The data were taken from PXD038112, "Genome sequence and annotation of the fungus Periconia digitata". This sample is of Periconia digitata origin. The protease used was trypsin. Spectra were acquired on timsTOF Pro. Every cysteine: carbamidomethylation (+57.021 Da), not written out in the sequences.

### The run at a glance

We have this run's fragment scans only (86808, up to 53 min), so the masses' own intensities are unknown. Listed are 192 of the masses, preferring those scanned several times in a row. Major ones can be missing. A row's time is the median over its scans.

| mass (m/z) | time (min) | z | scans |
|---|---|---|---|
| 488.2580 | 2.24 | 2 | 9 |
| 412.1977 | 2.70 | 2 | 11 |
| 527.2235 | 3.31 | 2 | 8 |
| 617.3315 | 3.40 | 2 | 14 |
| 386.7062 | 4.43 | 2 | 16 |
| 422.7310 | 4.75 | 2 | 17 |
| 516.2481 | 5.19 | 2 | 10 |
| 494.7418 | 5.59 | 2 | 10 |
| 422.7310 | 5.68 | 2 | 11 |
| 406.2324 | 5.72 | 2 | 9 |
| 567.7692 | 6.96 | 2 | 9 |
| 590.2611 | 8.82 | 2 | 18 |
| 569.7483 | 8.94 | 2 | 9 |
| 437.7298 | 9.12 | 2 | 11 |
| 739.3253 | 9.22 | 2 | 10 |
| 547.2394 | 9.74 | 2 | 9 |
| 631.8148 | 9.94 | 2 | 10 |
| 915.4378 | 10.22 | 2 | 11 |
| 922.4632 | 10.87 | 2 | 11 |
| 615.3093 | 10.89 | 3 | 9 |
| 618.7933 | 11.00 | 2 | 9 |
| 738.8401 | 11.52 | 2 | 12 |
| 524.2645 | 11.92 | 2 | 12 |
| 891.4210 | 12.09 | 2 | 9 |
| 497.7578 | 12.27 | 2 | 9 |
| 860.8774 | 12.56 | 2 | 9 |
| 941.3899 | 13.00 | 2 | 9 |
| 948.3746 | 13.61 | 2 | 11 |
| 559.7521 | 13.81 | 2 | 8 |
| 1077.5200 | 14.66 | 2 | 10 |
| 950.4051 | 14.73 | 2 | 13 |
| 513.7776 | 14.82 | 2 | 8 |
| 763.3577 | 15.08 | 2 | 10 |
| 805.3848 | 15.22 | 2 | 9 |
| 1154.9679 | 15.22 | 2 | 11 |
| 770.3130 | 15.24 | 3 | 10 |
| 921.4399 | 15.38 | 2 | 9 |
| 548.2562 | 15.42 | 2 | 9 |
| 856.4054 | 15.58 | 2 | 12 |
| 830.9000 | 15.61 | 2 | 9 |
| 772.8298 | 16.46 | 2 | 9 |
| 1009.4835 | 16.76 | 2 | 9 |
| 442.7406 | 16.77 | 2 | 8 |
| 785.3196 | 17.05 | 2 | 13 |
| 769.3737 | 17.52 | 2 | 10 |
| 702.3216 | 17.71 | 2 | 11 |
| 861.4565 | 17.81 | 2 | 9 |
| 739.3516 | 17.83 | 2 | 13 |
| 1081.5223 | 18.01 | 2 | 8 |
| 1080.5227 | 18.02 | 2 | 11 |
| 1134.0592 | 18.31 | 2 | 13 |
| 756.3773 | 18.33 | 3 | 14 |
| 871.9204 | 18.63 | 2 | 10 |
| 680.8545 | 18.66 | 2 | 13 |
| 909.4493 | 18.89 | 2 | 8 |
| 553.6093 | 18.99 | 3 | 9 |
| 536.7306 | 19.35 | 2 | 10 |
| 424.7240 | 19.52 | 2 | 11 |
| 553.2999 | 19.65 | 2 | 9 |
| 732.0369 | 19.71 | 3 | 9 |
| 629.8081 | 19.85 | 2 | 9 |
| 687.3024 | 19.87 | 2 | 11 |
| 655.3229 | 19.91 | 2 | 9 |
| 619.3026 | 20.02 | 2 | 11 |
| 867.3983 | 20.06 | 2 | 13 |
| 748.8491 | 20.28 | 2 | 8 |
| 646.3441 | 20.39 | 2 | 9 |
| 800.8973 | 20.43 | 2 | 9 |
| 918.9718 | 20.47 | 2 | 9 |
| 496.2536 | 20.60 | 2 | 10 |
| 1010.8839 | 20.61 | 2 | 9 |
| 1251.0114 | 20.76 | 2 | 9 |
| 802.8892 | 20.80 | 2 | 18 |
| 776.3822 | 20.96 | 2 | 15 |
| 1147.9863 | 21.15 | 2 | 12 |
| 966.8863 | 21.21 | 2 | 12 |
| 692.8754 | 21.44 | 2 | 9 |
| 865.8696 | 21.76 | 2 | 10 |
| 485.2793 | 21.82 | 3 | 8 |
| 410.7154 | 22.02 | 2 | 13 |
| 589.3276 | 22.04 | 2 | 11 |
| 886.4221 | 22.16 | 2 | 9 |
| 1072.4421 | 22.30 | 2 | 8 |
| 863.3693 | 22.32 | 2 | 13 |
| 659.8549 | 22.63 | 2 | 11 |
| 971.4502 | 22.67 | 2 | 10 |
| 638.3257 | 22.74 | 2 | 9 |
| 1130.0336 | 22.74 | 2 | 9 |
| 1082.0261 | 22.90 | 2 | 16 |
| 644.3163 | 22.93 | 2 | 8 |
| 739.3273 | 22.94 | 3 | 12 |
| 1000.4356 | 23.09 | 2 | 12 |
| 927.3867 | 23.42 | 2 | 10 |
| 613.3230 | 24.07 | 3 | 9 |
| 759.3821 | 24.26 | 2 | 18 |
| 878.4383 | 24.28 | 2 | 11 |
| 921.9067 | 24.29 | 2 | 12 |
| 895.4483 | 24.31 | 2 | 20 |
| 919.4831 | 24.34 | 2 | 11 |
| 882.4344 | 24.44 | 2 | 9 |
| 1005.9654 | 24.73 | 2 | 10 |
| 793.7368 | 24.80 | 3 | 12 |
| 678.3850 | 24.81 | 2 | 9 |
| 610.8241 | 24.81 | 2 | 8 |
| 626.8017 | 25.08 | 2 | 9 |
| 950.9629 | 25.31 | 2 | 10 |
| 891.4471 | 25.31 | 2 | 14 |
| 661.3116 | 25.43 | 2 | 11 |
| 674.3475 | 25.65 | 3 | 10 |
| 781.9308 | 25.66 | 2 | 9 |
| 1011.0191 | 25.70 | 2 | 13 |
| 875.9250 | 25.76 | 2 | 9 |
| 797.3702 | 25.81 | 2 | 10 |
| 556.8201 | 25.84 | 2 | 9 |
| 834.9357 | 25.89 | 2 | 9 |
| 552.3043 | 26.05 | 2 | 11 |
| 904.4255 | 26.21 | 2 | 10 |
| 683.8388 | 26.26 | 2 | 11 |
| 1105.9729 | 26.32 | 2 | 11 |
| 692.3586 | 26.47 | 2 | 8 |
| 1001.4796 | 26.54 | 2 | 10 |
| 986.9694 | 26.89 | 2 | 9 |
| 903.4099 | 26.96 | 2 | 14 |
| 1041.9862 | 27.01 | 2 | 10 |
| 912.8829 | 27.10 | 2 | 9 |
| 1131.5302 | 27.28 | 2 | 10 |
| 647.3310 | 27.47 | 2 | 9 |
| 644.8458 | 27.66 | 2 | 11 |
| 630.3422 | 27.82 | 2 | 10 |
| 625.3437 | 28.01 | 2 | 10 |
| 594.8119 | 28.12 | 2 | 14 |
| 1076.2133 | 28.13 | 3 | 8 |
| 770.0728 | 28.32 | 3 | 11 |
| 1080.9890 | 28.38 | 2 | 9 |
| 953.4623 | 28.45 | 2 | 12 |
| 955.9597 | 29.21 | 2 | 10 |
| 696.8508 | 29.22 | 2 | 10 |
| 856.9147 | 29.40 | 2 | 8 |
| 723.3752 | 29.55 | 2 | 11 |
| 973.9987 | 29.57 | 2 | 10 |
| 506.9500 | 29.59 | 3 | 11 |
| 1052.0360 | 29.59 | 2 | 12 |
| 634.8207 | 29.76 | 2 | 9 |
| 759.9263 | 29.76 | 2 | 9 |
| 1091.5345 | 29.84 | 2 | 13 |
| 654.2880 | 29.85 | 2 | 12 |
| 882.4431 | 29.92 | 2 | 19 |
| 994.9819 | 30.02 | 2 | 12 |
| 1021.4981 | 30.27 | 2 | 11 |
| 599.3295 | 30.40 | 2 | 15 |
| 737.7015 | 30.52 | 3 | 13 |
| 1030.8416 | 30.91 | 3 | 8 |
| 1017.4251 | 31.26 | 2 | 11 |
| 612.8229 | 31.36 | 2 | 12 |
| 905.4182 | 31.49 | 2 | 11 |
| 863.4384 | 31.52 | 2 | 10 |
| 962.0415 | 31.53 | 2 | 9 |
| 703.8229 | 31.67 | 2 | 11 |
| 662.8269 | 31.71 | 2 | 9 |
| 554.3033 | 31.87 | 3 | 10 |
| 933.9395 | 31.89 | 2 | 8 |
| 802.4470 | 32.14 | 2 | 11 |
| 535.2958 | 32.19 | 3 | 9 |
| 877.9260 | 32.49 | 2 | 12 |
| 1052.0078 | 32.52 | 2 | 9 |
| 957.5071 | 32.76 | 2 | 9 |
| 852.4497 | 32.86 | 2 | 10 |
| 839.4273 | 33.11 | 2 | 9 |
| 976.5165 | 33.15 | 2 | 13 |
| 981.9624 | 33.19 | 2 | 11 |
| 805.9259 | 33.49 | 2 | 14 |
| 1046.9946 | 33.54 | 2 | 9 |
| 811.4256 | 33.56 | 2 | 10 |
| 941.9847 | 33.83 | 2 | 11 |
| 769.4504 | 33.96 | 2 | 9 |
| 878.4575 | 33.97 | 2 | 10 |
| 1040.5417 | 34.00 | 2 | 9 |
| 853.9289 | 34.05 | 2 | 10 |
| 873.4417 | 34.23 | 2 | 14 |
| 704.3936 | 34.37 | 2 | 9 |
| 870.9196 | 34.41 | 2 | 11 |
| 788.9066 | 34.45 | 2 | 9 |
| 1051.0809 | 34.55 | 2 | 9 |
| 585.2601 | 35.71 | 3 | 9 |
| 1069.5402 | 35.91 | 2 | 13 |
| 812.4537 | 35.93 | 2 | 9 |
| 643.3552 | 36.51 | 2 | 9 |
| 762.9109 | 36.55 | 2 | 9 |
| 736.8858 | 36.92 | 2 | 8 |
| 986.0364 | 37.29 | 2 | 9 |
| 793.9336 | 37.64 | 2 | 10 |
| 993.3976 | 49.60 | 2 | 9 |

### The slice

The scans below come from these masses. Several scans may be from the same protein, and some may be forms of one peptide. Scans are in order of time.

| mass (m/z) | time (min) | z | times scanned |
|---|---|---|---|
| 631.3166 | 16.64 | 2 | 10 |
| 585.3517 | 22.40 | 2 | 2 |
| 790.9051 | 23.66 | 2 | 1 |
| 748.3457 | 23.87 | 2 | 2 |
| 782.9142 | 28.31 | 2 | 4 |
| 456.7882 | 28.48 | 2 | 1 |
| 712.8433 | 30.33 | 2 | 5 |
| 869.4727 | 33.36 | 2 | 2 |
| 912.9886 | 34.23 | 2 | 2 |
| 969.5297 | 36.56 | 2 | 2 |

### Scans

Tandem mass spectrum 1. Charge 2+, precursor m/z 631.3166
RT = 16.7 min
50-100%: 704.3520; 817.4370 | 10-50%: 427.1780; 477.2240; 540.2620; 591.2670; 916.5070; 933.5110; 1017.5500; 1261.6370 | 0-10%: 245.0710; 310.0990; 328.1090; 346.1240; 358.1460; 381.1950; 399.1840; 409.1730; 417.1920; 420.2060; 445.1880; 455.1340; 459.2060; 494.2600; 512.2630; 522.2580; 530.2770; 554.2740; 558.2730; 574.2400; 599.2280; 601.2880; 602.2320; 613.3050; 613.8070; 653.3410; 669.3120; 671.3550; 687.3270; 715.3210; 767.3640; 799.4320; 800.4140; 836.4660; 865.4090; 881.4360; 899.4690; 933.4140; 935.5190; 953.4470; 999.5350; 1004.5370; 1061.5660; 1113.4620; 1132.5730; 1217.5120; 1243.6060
Top hit: EDTVILNGEGSK
P(correct): 99%
Source protein: Heat shock protein 60 (PDIGIT_LOCUS6736, A0A9W4UG47)
Annotation: 420.2060 (y4) | 477.2240 (y5) | 591.2670 (y6) | 704.3520 (y7) | 817.4370 (y8) | 916.5070 (y9) | 1017.5500 (y10) | 1132.5730 (y11) | 245.0710 (b2) | 346.1240 (b3) | 445.1880 (b4) | 558.2730 (b5) | 671.3550 (b6) | 574.2400 (y6-17) | 687.3270 (y7-17) | 799.4320 (y8-18) | 800.4140 (y8-17) | 899.4690 (y9-17) | 999.5350 (y10-18) | 328.1090 (b3-18) | 427.1780 (b4-18) | 540.2620 (b5-18) | 653.3410 (b6-18) | 953.4470 (b9-18) | 417.1920 (a4) | 530.2770 (a5)

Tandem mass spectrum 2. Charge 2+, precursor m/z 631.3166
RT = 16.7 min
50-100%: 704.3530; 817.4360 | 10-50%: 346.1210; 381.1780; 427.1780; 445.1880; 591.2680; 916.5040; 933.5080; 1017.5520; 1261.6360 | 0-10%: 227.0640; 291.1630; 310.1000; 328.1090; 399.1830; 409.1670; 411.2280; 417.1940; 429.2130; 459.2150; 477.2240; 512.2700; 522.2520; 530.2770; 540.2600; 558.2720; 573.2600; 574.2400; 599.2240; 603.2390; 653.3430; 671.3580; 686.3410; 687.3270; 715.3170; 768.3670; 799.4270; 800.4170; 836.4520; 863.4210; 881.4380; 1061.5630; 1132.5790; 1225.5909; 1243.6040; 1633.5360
The same precursor as scan 1 and at about the same time. The peaks in common include that scan's b6, y5, y6, y7, y8, y9, y10 and y11.
Top hit: EDTVILNGEGSK
P(correct): 99%
Source protein: Heat shock protein 60 (PDIGIT_LOCUS6736, A0A9W4UG47)
Annotation: 291.1630 (y3) | 477.2240 (y5) | 591.2680 (y6) | 704.3530 (y7) | 817.4360 (y8) | 916.5040 (y9) | 1017.5520 (y10) | 1132.5790 (y11) | 346.1210 (b3) | 445.1880 (b4) | 558.2720 (b5) | 671.3580 (b6) | 459.2150 (y5-18) | 573.2600 (y6-18) | 574.2400 (y6-17) | 686.3410 (y7-18) | 687.3270 (y7-17) | 799.4270 (y8-18) | 800.4170 (y8-17) | 227.0640 (b2-18) | 328.1090 (b3-18) | 427.1780 (b4-18) | 540.2600 (b5-18) | 653.3430 (b6-18) | 768.3670 (b7-17) | 417.1940 (a4) | 530.2770 (a5)

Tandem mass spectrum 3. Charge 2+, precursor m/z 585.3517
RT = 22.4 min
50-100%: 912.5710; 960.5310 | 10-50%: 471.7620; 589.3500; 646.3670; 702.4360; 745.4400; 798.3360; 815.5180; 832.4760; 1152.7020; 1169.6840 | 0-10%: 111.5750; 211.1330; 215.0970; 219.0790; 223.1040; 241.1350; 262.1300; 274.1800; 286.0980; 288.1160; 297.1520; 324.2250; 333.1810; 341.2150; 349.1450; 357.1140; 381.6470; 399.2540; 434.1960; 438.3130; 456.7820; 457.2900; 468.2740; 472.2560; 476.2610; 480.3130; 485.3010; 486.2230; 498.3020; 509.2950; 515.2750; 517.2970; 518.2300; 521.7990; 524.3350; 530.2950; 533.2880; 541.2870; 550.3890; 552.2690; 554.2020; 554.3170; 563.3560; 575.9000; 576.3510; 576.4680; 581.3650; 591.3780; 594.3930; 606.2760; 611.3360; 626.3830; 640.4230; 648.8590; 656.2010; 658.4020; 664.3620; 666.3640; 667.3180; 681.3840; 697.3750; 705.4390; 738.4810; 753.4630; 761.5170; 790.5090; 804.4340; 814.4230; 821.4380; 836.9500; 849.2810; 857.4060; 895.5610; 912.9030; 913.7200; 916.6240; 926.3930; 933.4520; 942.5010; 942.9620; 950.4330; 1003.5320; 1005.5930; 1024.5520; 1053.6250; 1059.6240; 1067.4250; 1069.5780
Top hit: unassigned

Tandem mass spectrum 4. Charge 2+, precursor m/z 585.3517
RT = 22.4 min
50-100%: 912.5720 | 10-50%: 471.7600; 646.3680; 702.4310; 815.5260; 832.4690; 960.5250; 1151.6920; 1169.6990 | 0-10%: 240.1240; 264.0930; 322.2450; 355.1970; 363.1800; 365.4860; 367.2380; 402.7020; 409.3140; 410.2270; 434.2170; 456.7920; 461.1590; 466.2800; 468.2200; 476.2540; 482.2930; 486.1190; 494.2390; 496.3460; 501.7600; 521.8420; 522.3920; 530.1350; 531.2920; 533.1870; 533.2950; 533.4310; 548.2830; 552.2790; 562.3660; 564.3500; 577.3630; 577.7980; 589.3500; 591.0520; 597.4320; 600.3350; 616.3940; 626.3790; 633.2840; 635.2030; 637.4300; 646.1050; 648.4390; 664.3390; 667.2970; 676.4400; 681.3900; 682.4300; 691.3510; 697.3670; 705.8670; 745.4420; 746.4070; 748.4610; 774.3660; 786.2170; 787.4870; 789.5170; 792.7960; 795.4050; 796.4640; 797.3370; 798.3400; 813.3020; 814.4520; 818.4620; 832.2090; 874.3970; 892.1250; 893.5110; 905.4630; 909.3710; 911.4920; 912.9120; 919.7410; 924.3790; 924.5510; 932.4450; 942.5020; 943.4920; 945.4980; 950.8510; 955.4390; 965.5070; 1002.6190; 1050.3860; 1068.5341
Top hit: EKPLILLSEK
P(correct): 30%
Source protein: Heat shock protein 60 (PDIGIT_LOCUS6736, A0A9W4UG47), if the peptide is right
Annotation: 589.3500 (y5) | 702.4310 (y6) | 815.5260 (y7) | 912.5720 (y8) | 456.7920 (y8(2+)) | 355.1970 (b3) | 564.3500 (b5-17) | 676.4400 (b6-18) | 789.5170 (b7-18) | 637.4300 (int(PLILLS))

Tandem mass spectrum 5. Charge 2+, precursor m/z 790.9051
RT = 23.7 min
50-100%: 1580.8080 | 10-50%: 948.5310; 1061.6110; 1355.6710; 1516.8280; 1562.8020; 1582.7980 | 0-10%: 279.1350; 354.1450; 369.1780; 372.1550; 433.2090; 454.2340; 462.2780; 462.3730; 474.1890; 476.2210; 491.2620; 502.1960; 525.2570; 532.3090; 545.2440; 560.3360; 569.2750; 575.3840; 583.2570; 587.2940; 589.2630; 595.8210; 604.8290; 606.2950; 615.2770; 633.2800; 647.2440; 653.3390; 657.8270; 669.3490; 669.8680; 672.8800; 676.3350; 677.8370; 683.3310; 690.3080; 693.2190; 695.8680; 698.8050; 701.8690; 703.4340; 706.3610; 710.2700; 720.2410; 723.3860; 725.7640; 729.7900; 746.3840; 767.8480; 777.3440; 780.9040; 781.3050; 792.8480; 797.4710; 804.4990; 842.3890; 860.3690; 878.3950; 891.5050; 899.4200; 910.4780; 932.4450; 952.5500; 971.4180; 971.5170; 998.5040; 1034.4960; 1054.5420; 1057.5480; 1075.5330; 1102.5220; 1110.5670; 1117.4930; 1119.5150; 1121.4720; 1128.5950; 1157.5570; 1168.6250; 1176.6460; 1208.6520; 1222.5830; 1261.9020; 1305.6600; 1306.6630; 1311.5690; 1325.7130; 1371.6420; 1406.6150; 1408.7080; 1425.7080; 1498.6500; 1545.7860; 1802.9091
Top hit: ATAEM[+15.9949]LGSTGAITITK
P(correct): 99%
Source protein: Heat shock protein 60 (PDIGIT_LOCUS6736, A0A9W4UG47)
Annotation: 575.3840 (y5) | 703.4340 (y7) | 891.5050 (y9) | 948.5310 (y10) | 1061.6110 (y11) | 1208.6520 (y12) | 604.8290 (y12(2+)) | 669.3490 (y13(2+)) | 1408.7080 (y14) | 633.2800 (b6) | 690.3080 (b7) | 777.3440 (b8) | 878.3950 (b9) | 1119.5150 (b12) | 595.8210 (y12-18(2+)) | 695.8680 (y14-18(2+)) | 746.3840 (y15-18(2+)) | 502.1960 (b5-18) | 615.2770 (b6-18) | 860.3690 (b9-18) | 1580.8080 (precursor)

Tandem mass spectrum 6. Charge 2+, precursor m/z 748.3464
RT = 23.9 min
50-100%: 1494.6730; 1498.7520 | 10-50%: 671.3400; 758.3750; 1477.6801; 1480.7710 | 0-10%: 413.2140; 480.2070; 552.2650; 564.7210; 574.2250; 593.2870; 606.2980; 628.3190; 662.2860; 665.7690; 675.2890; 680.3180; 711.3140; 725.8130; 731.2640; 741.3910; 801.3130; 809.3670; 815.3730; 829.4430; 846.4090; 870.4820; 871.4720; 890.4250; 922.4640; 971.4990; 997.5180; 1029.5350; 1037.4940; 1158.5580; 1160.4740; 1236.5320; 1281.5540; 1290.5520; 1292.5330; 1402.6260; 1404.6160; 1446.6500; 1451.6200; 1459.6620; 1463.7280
Top hit: TIDDELEVTEGM[+15.9949]K
P(correct): 90%
Source protein: Heat shock protein 60 (PDIGIT_LOCUS6736, A0A9W4UG47)
Annotation: 480.2070 (y4) | 680.3180 (y6) | 809.3670 (y7) | 922.4640 (y8) | 1281.5540 (y11) | 574.2250 (b5)

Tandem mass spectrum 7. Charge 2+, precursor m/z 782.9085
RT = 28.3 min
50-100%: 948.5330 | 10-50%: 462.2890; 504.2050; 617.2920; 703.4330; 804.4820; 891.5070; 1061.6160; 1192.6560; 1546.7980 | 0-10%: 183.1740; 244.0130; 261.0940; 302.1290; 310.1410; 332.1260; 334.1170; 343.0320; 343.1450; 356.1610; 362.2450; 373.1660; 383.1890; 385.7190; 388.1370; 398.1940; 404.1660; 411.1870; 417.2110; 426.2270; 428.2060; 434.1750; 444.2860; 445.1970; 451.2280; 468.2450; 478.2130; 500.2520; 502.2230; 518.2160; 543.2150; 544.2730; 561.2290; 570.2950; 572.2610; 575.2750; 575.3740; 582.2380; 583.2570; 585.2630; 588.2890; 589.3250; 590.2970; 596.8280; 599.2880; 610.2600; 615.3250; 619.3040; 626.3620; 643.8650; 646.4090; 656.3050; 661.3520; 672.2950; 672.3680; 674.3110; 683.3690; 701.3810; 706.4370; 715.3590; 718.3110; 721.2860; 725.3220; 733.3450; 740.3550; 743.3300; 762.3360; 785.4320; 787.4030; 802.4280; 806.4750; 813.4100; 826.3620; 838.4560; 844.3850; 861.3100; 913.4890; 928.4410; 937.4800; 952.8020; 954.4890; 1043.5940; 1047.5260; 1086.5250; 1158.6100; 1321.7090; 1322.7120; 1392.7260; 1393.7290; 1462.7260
Against scan 5, this peptide measures about 15.99 Da lighter. The peaks in common include that scan's y5, y7, y9, y10 and y11. Shifted by that mass, divided by the ion's charge: scan 5's b6 to 617.2920, b7 to 674.3110, y12 to 1192.6560, y12(2+) to 596.8280, y13(2+) to 661.3520.
Top hit: ATAEMLGSTGAITITK
P(correct): 99%
Source protein: Heat shock protein 60 (PDIGIT_LOCUS6736, A0A9W4UG47)
Annotation: 462.2890 (y4) | 575.3740 (y5) | 646.4090 (y6) | 703.4330 (y7) | 804.4820 (y8) | 891.5070 (y9) | 948.5330 (y10) | 1061.6160 (y11) | 1192.6560 (y12) | 596.8280 (y12(2+)) | 1321.7090 (y13) | 661.3520 (y13(2+)) | 1392.7260 (y14) | 373.1660 (b4) | 504.2050 (b5) | 617.2920 (b6) | 674.3110 (b7) | 444.2860 (y4-18) | 1043.5940 (y11-18) | 599.2880 (b6-18) | 656.3050 (b7-18) | 743.3300 (b8-18) | 844.3850 (b9-18) | 332.1260 (int(AEM)) | 1322.7120 (y13 M+1) | 1393.7290 (y14 M+1)

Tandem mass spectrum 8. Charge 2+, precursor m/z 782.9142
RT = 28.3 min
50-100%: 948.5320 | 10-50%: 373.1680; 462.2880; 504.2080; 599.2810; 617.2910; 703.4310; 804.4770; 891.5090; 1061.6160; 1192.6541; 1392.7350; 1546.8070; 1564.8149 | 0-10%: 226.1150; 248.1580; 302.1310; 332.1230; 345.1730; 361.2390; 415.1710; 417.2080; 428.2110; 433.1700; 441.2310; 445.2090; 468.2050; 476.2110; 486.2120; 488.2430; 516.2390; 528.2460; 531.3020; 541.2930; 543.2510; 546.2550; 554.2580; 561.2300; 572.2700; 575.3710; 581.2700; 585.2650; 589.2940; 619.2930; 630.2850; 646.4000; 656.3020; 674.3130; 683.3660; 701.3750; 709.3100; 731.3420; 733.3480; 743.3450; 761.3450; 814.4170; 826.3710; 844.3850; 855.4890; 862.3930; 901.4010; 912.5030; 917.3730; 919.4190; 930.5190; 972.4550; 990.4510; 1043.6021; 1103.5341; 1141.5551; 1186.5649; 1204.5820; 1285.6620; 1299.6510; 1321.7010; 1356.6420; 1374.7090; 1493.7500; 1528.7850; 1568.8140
The same precursor as scan 7 and at about the same time. The peaks in common include that scan's y7, y8, y9, y10, y11, y12, y13 and y14.
Top hit: ATAEMLGSTGAITITK
P(correct): 99%
Source protein: Heat shock protein 60 (PDIGIT_LOCUS6736, A0A9W4UG47)
Annotation: 248.1580 (y2) | 361.2390 (y3) | 462.2880 (y4) | 575.3710 (y5) | 703.4310 (y7) | 804.4770 (y8) | 891.5090 (y9) | 948.5320 (y10) | 1061.6160 (y11) | 1192.6541 (y12) | 1321.7010 (y13) | 1392.7350 (y14) | 373.1680 (b4) | 504.2080 (b5) | 617.2910 (b6) | 674.3130 (b7) | 761.3450 (b8) | 862.3930 (b9) | 919.4190 (b10) | 990.4510 (b11) | 1103.5341 (b12) | 1204.5820 (b13) | 930.5190 (y10-18) | 1043.6021 (y11-18) | 1374.7090 (y14-18) | 226.1150 (b3-18) | 599.2810 (b6-18) | 656.3020 (b7-18) | 844.3850 (b9-18) | 901.4010 (b10-18) | 1186.5649 (b13-18) | 1299.6510 (b14-18) | 345.1730 (a4) | 476.2110 (a5) | 589.2940 (a6) | 733.3480 (a8) | 1564.8149 (precursor) | 302.1310 (int(TAE)) | 332.1230 (int(AEM)) | 433.1700 (int(TAEM)) | 445.2090 (int(AEML))

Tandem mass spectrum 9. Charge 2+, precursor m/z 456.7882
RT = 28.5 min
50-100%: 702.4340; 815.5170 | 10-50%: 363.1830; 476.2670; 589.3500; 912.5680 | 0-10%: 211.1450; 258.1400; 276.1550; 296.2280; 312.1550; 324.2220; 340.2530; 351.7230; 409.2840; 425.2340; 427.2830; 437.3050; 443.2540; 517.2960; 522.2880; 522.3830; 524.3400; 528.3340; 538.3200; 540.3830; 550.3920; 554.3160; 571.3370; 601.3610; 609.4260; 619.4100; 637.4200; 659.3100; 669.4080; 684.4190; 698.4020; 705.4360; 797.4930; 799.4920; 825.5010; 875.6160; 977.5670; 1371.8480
Top hit: PLILLSEK
P(correct): 99%
Source protein: Heat shock protein 60 (PDIGIT_LOCUS6736, A0A9W4UG47)
Annotation: 276.1550 (y2) | 363.1830 (y3) | 476.2670 (y4) | 589.3500 (y5) | 702.4340 (y6) | 351.7230 (y6(2+)) | 815.5170 (y7) | 211.1450 (b2) | 324.2220 (b3) | 437.3050 (b4) | 550.3920 (b5) | 637.4200 (b6) | 258.1400 (y2-18) | 571.3370 (y5-18) | 684.4190 (y6-18) | 797.4930 (y7-18) | 619.4100 (b6-18) | 296.2280 (a3) | 609.4260 (a6) | 912.5680 (precursor)

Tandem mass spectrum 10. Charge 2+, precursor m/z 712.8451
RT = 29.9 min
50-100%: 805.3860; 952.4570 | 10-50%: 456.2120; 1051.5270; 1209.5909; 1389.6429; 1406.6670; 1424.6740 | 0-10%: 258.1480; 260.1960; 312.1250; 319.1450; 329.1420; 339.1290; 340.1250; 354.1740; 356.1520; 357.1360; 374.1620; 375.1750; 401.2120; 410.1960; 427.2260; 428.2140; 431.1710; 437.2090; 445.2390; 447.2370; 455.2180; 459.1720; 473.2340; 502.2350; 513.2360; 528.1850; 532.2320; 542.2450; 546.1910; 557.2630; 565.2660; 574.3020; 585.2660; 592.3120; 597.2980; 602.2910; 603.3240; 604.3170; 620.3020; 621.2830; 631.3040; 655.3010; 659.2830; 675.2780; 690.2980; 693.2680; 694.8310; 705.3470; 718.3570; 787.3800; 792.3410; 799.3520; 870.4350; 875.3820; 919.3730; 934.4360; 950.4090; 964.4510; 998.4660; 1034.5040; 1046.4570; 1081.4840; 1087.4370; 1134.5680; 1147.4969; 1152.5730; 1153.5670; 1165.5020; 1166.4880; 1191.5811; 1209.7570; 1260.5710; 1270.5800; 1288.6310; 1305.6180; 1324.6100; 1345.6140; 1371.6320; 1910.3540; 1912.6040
Top hit: TNGTVFSDDLDIK
P(correct): 99%
Source protein: Heat shock protein 60 (PDIGIT_LOCUS6736, A0A9W4UG47)
Annotation: 260.1960 (y2) | 603.3240 (y5) | 718.3570 (y6) | 805.3860 (y7) | 952.4570 (y8) | 1051.5270 (y9) | 1152.5730 (y10) | 1209.5909 (y11) | 374.1620 (b4) | 473.2340 (b5) | 620.3020 (b6) | 1165.5020 (b11) | 787.3800 (y7-18) | 934.4360 (y8-18) | 1034.5040 (y9-17) | 1134.5680 (y10-18) | 1191.5811 (y11-18) | 1305.6180 (y12-18) | 356.1520 (b4-18) | 357.1360 (b4-17) | 455.2180 (b5-18) | 456.2120 (b5-17) | 602.2910 (b6-18) | 690.2980 (b7-17) | 919.3730 (b9-18) | 1147.4969 (b11-18) | 1260.5710 (b12-18) | 445.2390 (a5) | 1424.6740 (precursor) | 459.1720 (int(DDLD)) | 1153.5670 (y10 M+1)

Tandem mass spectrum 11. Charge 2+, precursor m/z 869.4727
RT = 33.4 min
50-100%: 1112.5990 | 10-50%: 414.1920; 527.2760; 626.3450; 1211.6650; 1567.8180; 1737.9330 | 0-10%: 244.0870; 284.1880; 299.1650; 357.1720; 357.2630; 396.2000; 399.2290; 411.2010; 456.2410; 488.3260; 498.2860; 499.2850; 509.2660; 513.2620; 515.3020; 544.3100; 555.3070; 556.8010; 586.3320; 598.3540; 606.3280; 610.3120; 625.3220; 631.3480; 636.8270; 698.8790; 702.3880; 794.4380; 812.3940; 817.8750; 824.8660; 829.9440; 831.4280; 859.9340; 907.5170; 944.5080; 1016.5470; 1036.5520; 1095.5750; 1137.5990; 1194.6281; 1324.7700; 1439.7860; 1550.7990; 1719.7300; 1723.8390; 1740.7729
Top hit: AVQDIVPALEASQQLR
P(correct): 99%
Source protein: Heat shock protein 60 (PDIGIT_LOCUS6736, A0A9W4UG47)
Annotation: 544.3100 (y4) | 631.3480 (y5) | 702.3880 (y6) | 831.4280 (y7) | 944.5080 (y8) | 1112.5990 (y10) | 556.8010 (y10(2+)) | 1211.6650 (y11) | 606.3280 (y11(2+)) | 1324.7700 (y12) | 1439.7860 (y13) | 1567.8180 (y14) | 299.1650 (b3) | 414.1920 (b4) | 527.2760 (b5) | 626.3450 (b6) | 794.4380 (b8) | 907.5170 (b9) | 1036.5520 (b10) | 1194.6281 (b12) | 399.2290 (y3-17) | 1095.5750 (y10-17) | 1550.7990 (y14-17) | 509.2660 (b5-18) | 499.2850 (a5) | 598.3540 (a6) | 1737.9330 (precursor) | 357.1720 (int(QDI)) | 456.2410 (int(VQDI))

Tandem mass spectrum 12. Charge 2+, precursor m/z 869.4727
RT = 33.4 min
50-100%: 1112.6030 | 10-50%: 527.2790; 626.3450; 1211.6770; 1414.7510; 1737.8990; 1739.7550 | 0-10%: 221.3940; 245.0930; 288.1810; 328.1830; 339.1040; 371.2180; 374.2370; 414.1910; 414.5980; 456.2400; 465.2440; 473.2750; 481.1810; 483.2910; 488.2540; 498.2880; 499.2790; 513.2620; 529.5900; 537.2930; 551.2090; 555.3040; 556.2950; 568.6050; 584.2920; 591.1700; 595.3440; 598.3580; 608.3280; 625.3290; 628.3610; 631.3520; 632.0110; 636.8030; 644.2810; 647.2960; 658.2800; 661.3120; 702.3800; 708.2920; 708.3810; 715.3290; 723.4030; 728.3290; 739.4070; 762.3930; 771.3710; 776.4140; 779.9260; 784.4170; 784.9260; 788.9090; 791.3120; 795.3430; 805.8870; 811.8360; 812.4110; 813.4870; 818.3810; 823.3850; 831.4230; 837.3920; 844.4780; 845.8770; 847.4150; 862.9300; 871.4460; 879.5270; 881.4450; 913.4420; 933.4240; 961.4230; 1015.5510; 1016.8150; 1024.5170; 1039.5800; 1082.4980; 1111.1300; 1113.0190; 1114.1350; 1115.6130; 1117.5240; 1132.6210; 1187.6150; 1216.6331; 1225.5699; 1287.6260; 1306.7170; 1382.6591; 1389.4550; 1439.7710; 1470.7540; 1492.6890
Same precursor as scan 11 and at about the same time. Shared peaks include that scan's b5, b6, y5, y6, y7, y10, y11 and y13.
Top hit: AVQDIVPALEASQQLR
P(correct): 99%
Source protein: Heat shock protein 60 (PDIGIT_LOCUS6736, A0A9W4UG47)
Annotation: 631.3520 (y5) | 702.3800 (y6) | 831.4230 (y7) | 1015.5510 (y9) | 1112.6030 (y10) | 1211.6770 (y11) | 1439.7710 (y13) | 784.4170 (y14(2+)) | 414.1910 (b4) | 527.2790 (b5) | 626.3450 (b6) | 723.4030 (b7) | 499.2790 (y9-18(2+)) | 1306.7170 (y12-18) | 608.3280 (b6-18) | 776.4140 (b8-18) | 328.1830 (int(DIV)) | 456.2400 (int(VQDI))

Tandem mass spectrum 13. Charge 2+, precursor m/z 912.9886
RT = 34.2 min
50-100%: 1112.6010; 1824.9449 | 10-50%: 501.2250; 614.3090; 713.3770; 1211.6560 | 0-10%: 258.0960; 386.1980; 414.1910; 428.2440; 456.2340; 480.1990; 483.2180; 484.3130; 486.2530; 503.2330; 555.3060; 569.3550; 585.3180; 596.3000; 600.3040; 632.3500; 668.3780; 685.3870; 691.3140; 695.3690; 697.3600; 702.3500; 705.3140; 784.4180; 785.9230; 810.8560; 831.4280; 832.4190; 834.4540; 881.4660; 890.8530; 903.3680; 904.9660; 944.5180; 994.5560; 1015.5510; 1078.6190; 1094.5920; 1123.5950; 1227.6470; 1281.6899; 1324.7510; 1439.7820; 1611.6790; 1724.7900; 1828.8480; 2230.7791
Relative to scan 11, the neutral mass is about 87.03 Da heavier. Shared peaks include that scan's y7, y8, y10, y11, y12 and y13. Moved by the same mass: that scan's b3 to 386.1980 (b4 here), b4 to 501.2250 (b5 here), b5 to 614.3090 (b6 here), b6 to 713.3770 (b7 here), b8 to 881.4660 (b9 here).
Top hit: SAVQDIVPALEASQQLR
P(correct): 99%
Source protein: Heat shock protein 60 (PDIGIT_LOCUS6736, A0A9W4UG47)
Annotation: 831.4280 (y7) | 944.5180 (y8) | 1015.5510 (y9) | 1112.6010 (y10) | 1211.6560 (y11) | 1324.7510 (y12) | 1439.7820 (y13) | 784.4180 (y14(2+)) | 386.1980 (b4) | 501.2250 (b5) | 614.3090 (b6) | 713.3770 (b7) | 881.4660 (b9) | 994.5560 (b10) | 1123.5950 (b11) | 1094.5920 (y10-18) | 483.2180 (b5-18) | 596.3000 (b6-18) | 695.3690 (b7-18) | 685.3870 (a7)

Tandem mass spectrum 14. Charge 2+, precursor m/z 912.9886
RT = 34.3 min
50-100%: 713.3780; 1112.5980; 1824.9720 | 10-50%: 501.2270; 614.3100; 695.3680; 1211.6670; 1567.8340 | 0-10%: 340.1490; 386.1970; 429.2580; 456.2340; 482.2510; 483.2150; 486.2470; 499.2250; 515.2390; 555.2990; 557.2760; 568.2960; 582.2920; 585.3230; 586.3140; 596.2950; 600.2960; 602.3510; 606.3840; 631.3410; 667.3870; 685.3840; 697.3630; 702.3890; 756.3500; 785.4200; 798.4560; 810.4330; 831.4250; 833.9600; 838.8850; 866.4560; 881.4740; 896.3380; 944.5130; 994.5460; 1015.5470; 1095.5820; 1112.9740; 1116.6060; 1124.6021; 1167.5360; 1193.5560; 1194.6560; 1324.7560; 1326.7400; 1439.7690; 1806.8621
Same precursor as scan 13 and at about the same time. The peaks in common include that scan's b10, y7, y8, y9, y10, y11, y12 and y13.
Top hit: SAVQDIVPALEASQQLR
P(correct): 99%
Source protein: Heat shock protein 60 (PDIGIT_LOCUS6736, A0A9W4UG47)
Annotation: 631.3410 (y5) | 702.3890 (y6) | 831.4250 (y7) | 944.5130 (y8) | 1015.5470 (y9) | 1112.5980 (y10) | 1211.6670 (y11) | 1324.7560 (y12) | 1439.7690 (y13) | 1567.8340 (y14) | 833.9600 (y15(2+)) | 386.1970 (b4) | 501.2270 (b5) | 614.3100 (b6) | 713.3780 (b7) | 810.4330 (b8) | 881.4740 (b9) | 994.5460 (b10) | 1095.5820 (y10-17) | 1194.6560 (y11-17) | 483.2150 (b5-18) | 596.2950 (b6-18) | 695.3680 (b7-18) | 586.3140 (a6) | 685.3840 (a7) | 1824.9720 (precursor)

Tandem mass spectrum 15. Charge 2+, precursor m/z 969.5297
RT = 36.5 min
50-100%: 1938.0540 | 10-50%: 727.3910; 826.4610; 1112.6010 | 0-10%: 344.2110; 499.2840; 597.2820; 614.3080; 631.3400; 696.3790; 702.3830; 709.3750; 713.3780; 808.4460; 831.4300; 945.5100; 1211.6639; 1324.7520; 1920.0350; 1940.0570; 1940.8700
Compared with scan 13, the neutral mass is about 113.08 Da heavier. Shared peaks include that scan's y7, y10, y11 and y12. Shifted by that mass: scan 13's b4 to 499.2840 (b5 here), b5 to 614.3080 (b6 here), b6 to 727.3910 (b7 here), b7 to 826.4610 (b8 here).
Top hit: ISAVQDIVPALEASQQLR
P(correct): 90%
Source protein: Heat shock protein 60 (PDIGIT_LOCUS6736, A0A9W4UG47)
Annotation: 631.3400 (y5) | 702.3830 (y6) | 831.4300 (y7) | 1112.6010 (y10) | 1211.6639 (y11) | 1324.7520 (y12) | 499.2840 (b5) | 614.3080 (b6) | 727.3910 (b7) | 826.4610 (b8) | 597.2820 (b6-17) | 709.3750 (b7-18) | 808.4460 (b8-18) | 1938.0540 (precursor)

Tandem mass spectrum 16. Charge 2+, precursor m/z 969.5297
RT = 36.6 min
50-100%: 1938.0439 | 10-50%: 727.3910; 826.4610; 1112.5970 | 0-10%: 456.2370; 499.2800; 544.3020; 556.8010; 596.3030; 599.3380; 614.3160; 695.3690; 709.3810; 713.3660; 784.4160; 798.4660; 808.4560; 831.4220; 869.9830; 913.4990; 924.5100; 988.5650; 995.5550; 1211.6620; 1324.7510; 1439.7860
Same precursor as scan 15 and at about the same time. The peaks in common include that scan's b5, b6, b7, b8, y7, y10, y11 and y12.
Top hit: ISAVQDIVPALEASQQLR
P(correct): 90%
Source protein: Heat shock protein 60 (PDIGIT_LOCUS6736, A0A9W4UG47)
Annotation: 831.4220 (y7) | 1112.5970 (y10) | 556.8010 (y10(2+)) | 1211.6620 (y11) | 1324.7510 (y12) | 1439.7860 (y13) | 784.4160 (y14(2+)) | 499.2800 (b5) | 614.3160 (b6) | 727.3910 (b7) | 826.4610 (b8) | 596.3030 (b6-18) | 709.3810 (b7-18) | 808.4560 (b8-18) | 798.4660 (a8) | 1938.0439 (precursor)

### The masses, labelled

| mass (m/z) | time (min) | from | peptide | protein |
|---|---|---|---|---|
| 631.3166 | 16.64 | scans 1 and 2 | EDTVILNGEGSK | Heat shock protein 60 (A0A9W4UG47) |
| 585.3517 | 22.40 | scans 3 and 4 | EKPLILLSEK (only a guess) | Heat shock protein 60 (A0A9W4UG47), if the peptide is right |
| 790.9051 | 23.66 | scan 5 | ATAEM[+15.9949]LGSTGAITITK | Heat shock protein 60 (A0A9W4UG47) |
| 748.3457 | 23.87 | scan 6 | TIDDELEVTEGM[+15.9949]K | Heat shock protein 60 (A0A9W4UG47) |
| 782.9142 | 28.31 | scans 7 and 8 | ATAEMLGSTGAITITK | Heat shock protein 60 (A0A9W4UG47) |
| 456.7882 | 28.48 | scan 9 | PLILLSEK | Heat shock protein 60 (A0A9W4UG47) |
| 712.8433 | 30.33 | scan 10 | TNGTVFSDDLDIK | Heat shock protein 60 (A0A9W4UG47) |
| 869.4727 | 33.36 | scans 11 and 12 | AVQDIVPALEASQQLR | Heat shock protein 60 (A0A9W4UG47) |
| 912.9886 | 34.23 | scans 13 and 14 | SAVQDIVPALEASQQLR | Heat shock protein 60 (A0A9W4UG47) |
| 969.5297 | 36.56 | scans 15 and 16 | ISAVQDIVPALEASQQLR | Heat shock protein 60 (A0A9W4UG47) |

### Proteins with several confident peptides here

- Scans 1, 2, 5, 6, 7, 8, 9, 10, 11, 12, 13, 14, 15 and 16: 8 peptides of Heat shock protein 60 (PDIGIT_LOCUS6736, A0A9W4UG47). These scans cover residues 213-225, 249-256, 258-275, 327-339 and 343-370 of its 589 residues. Scan 4 may belong here too.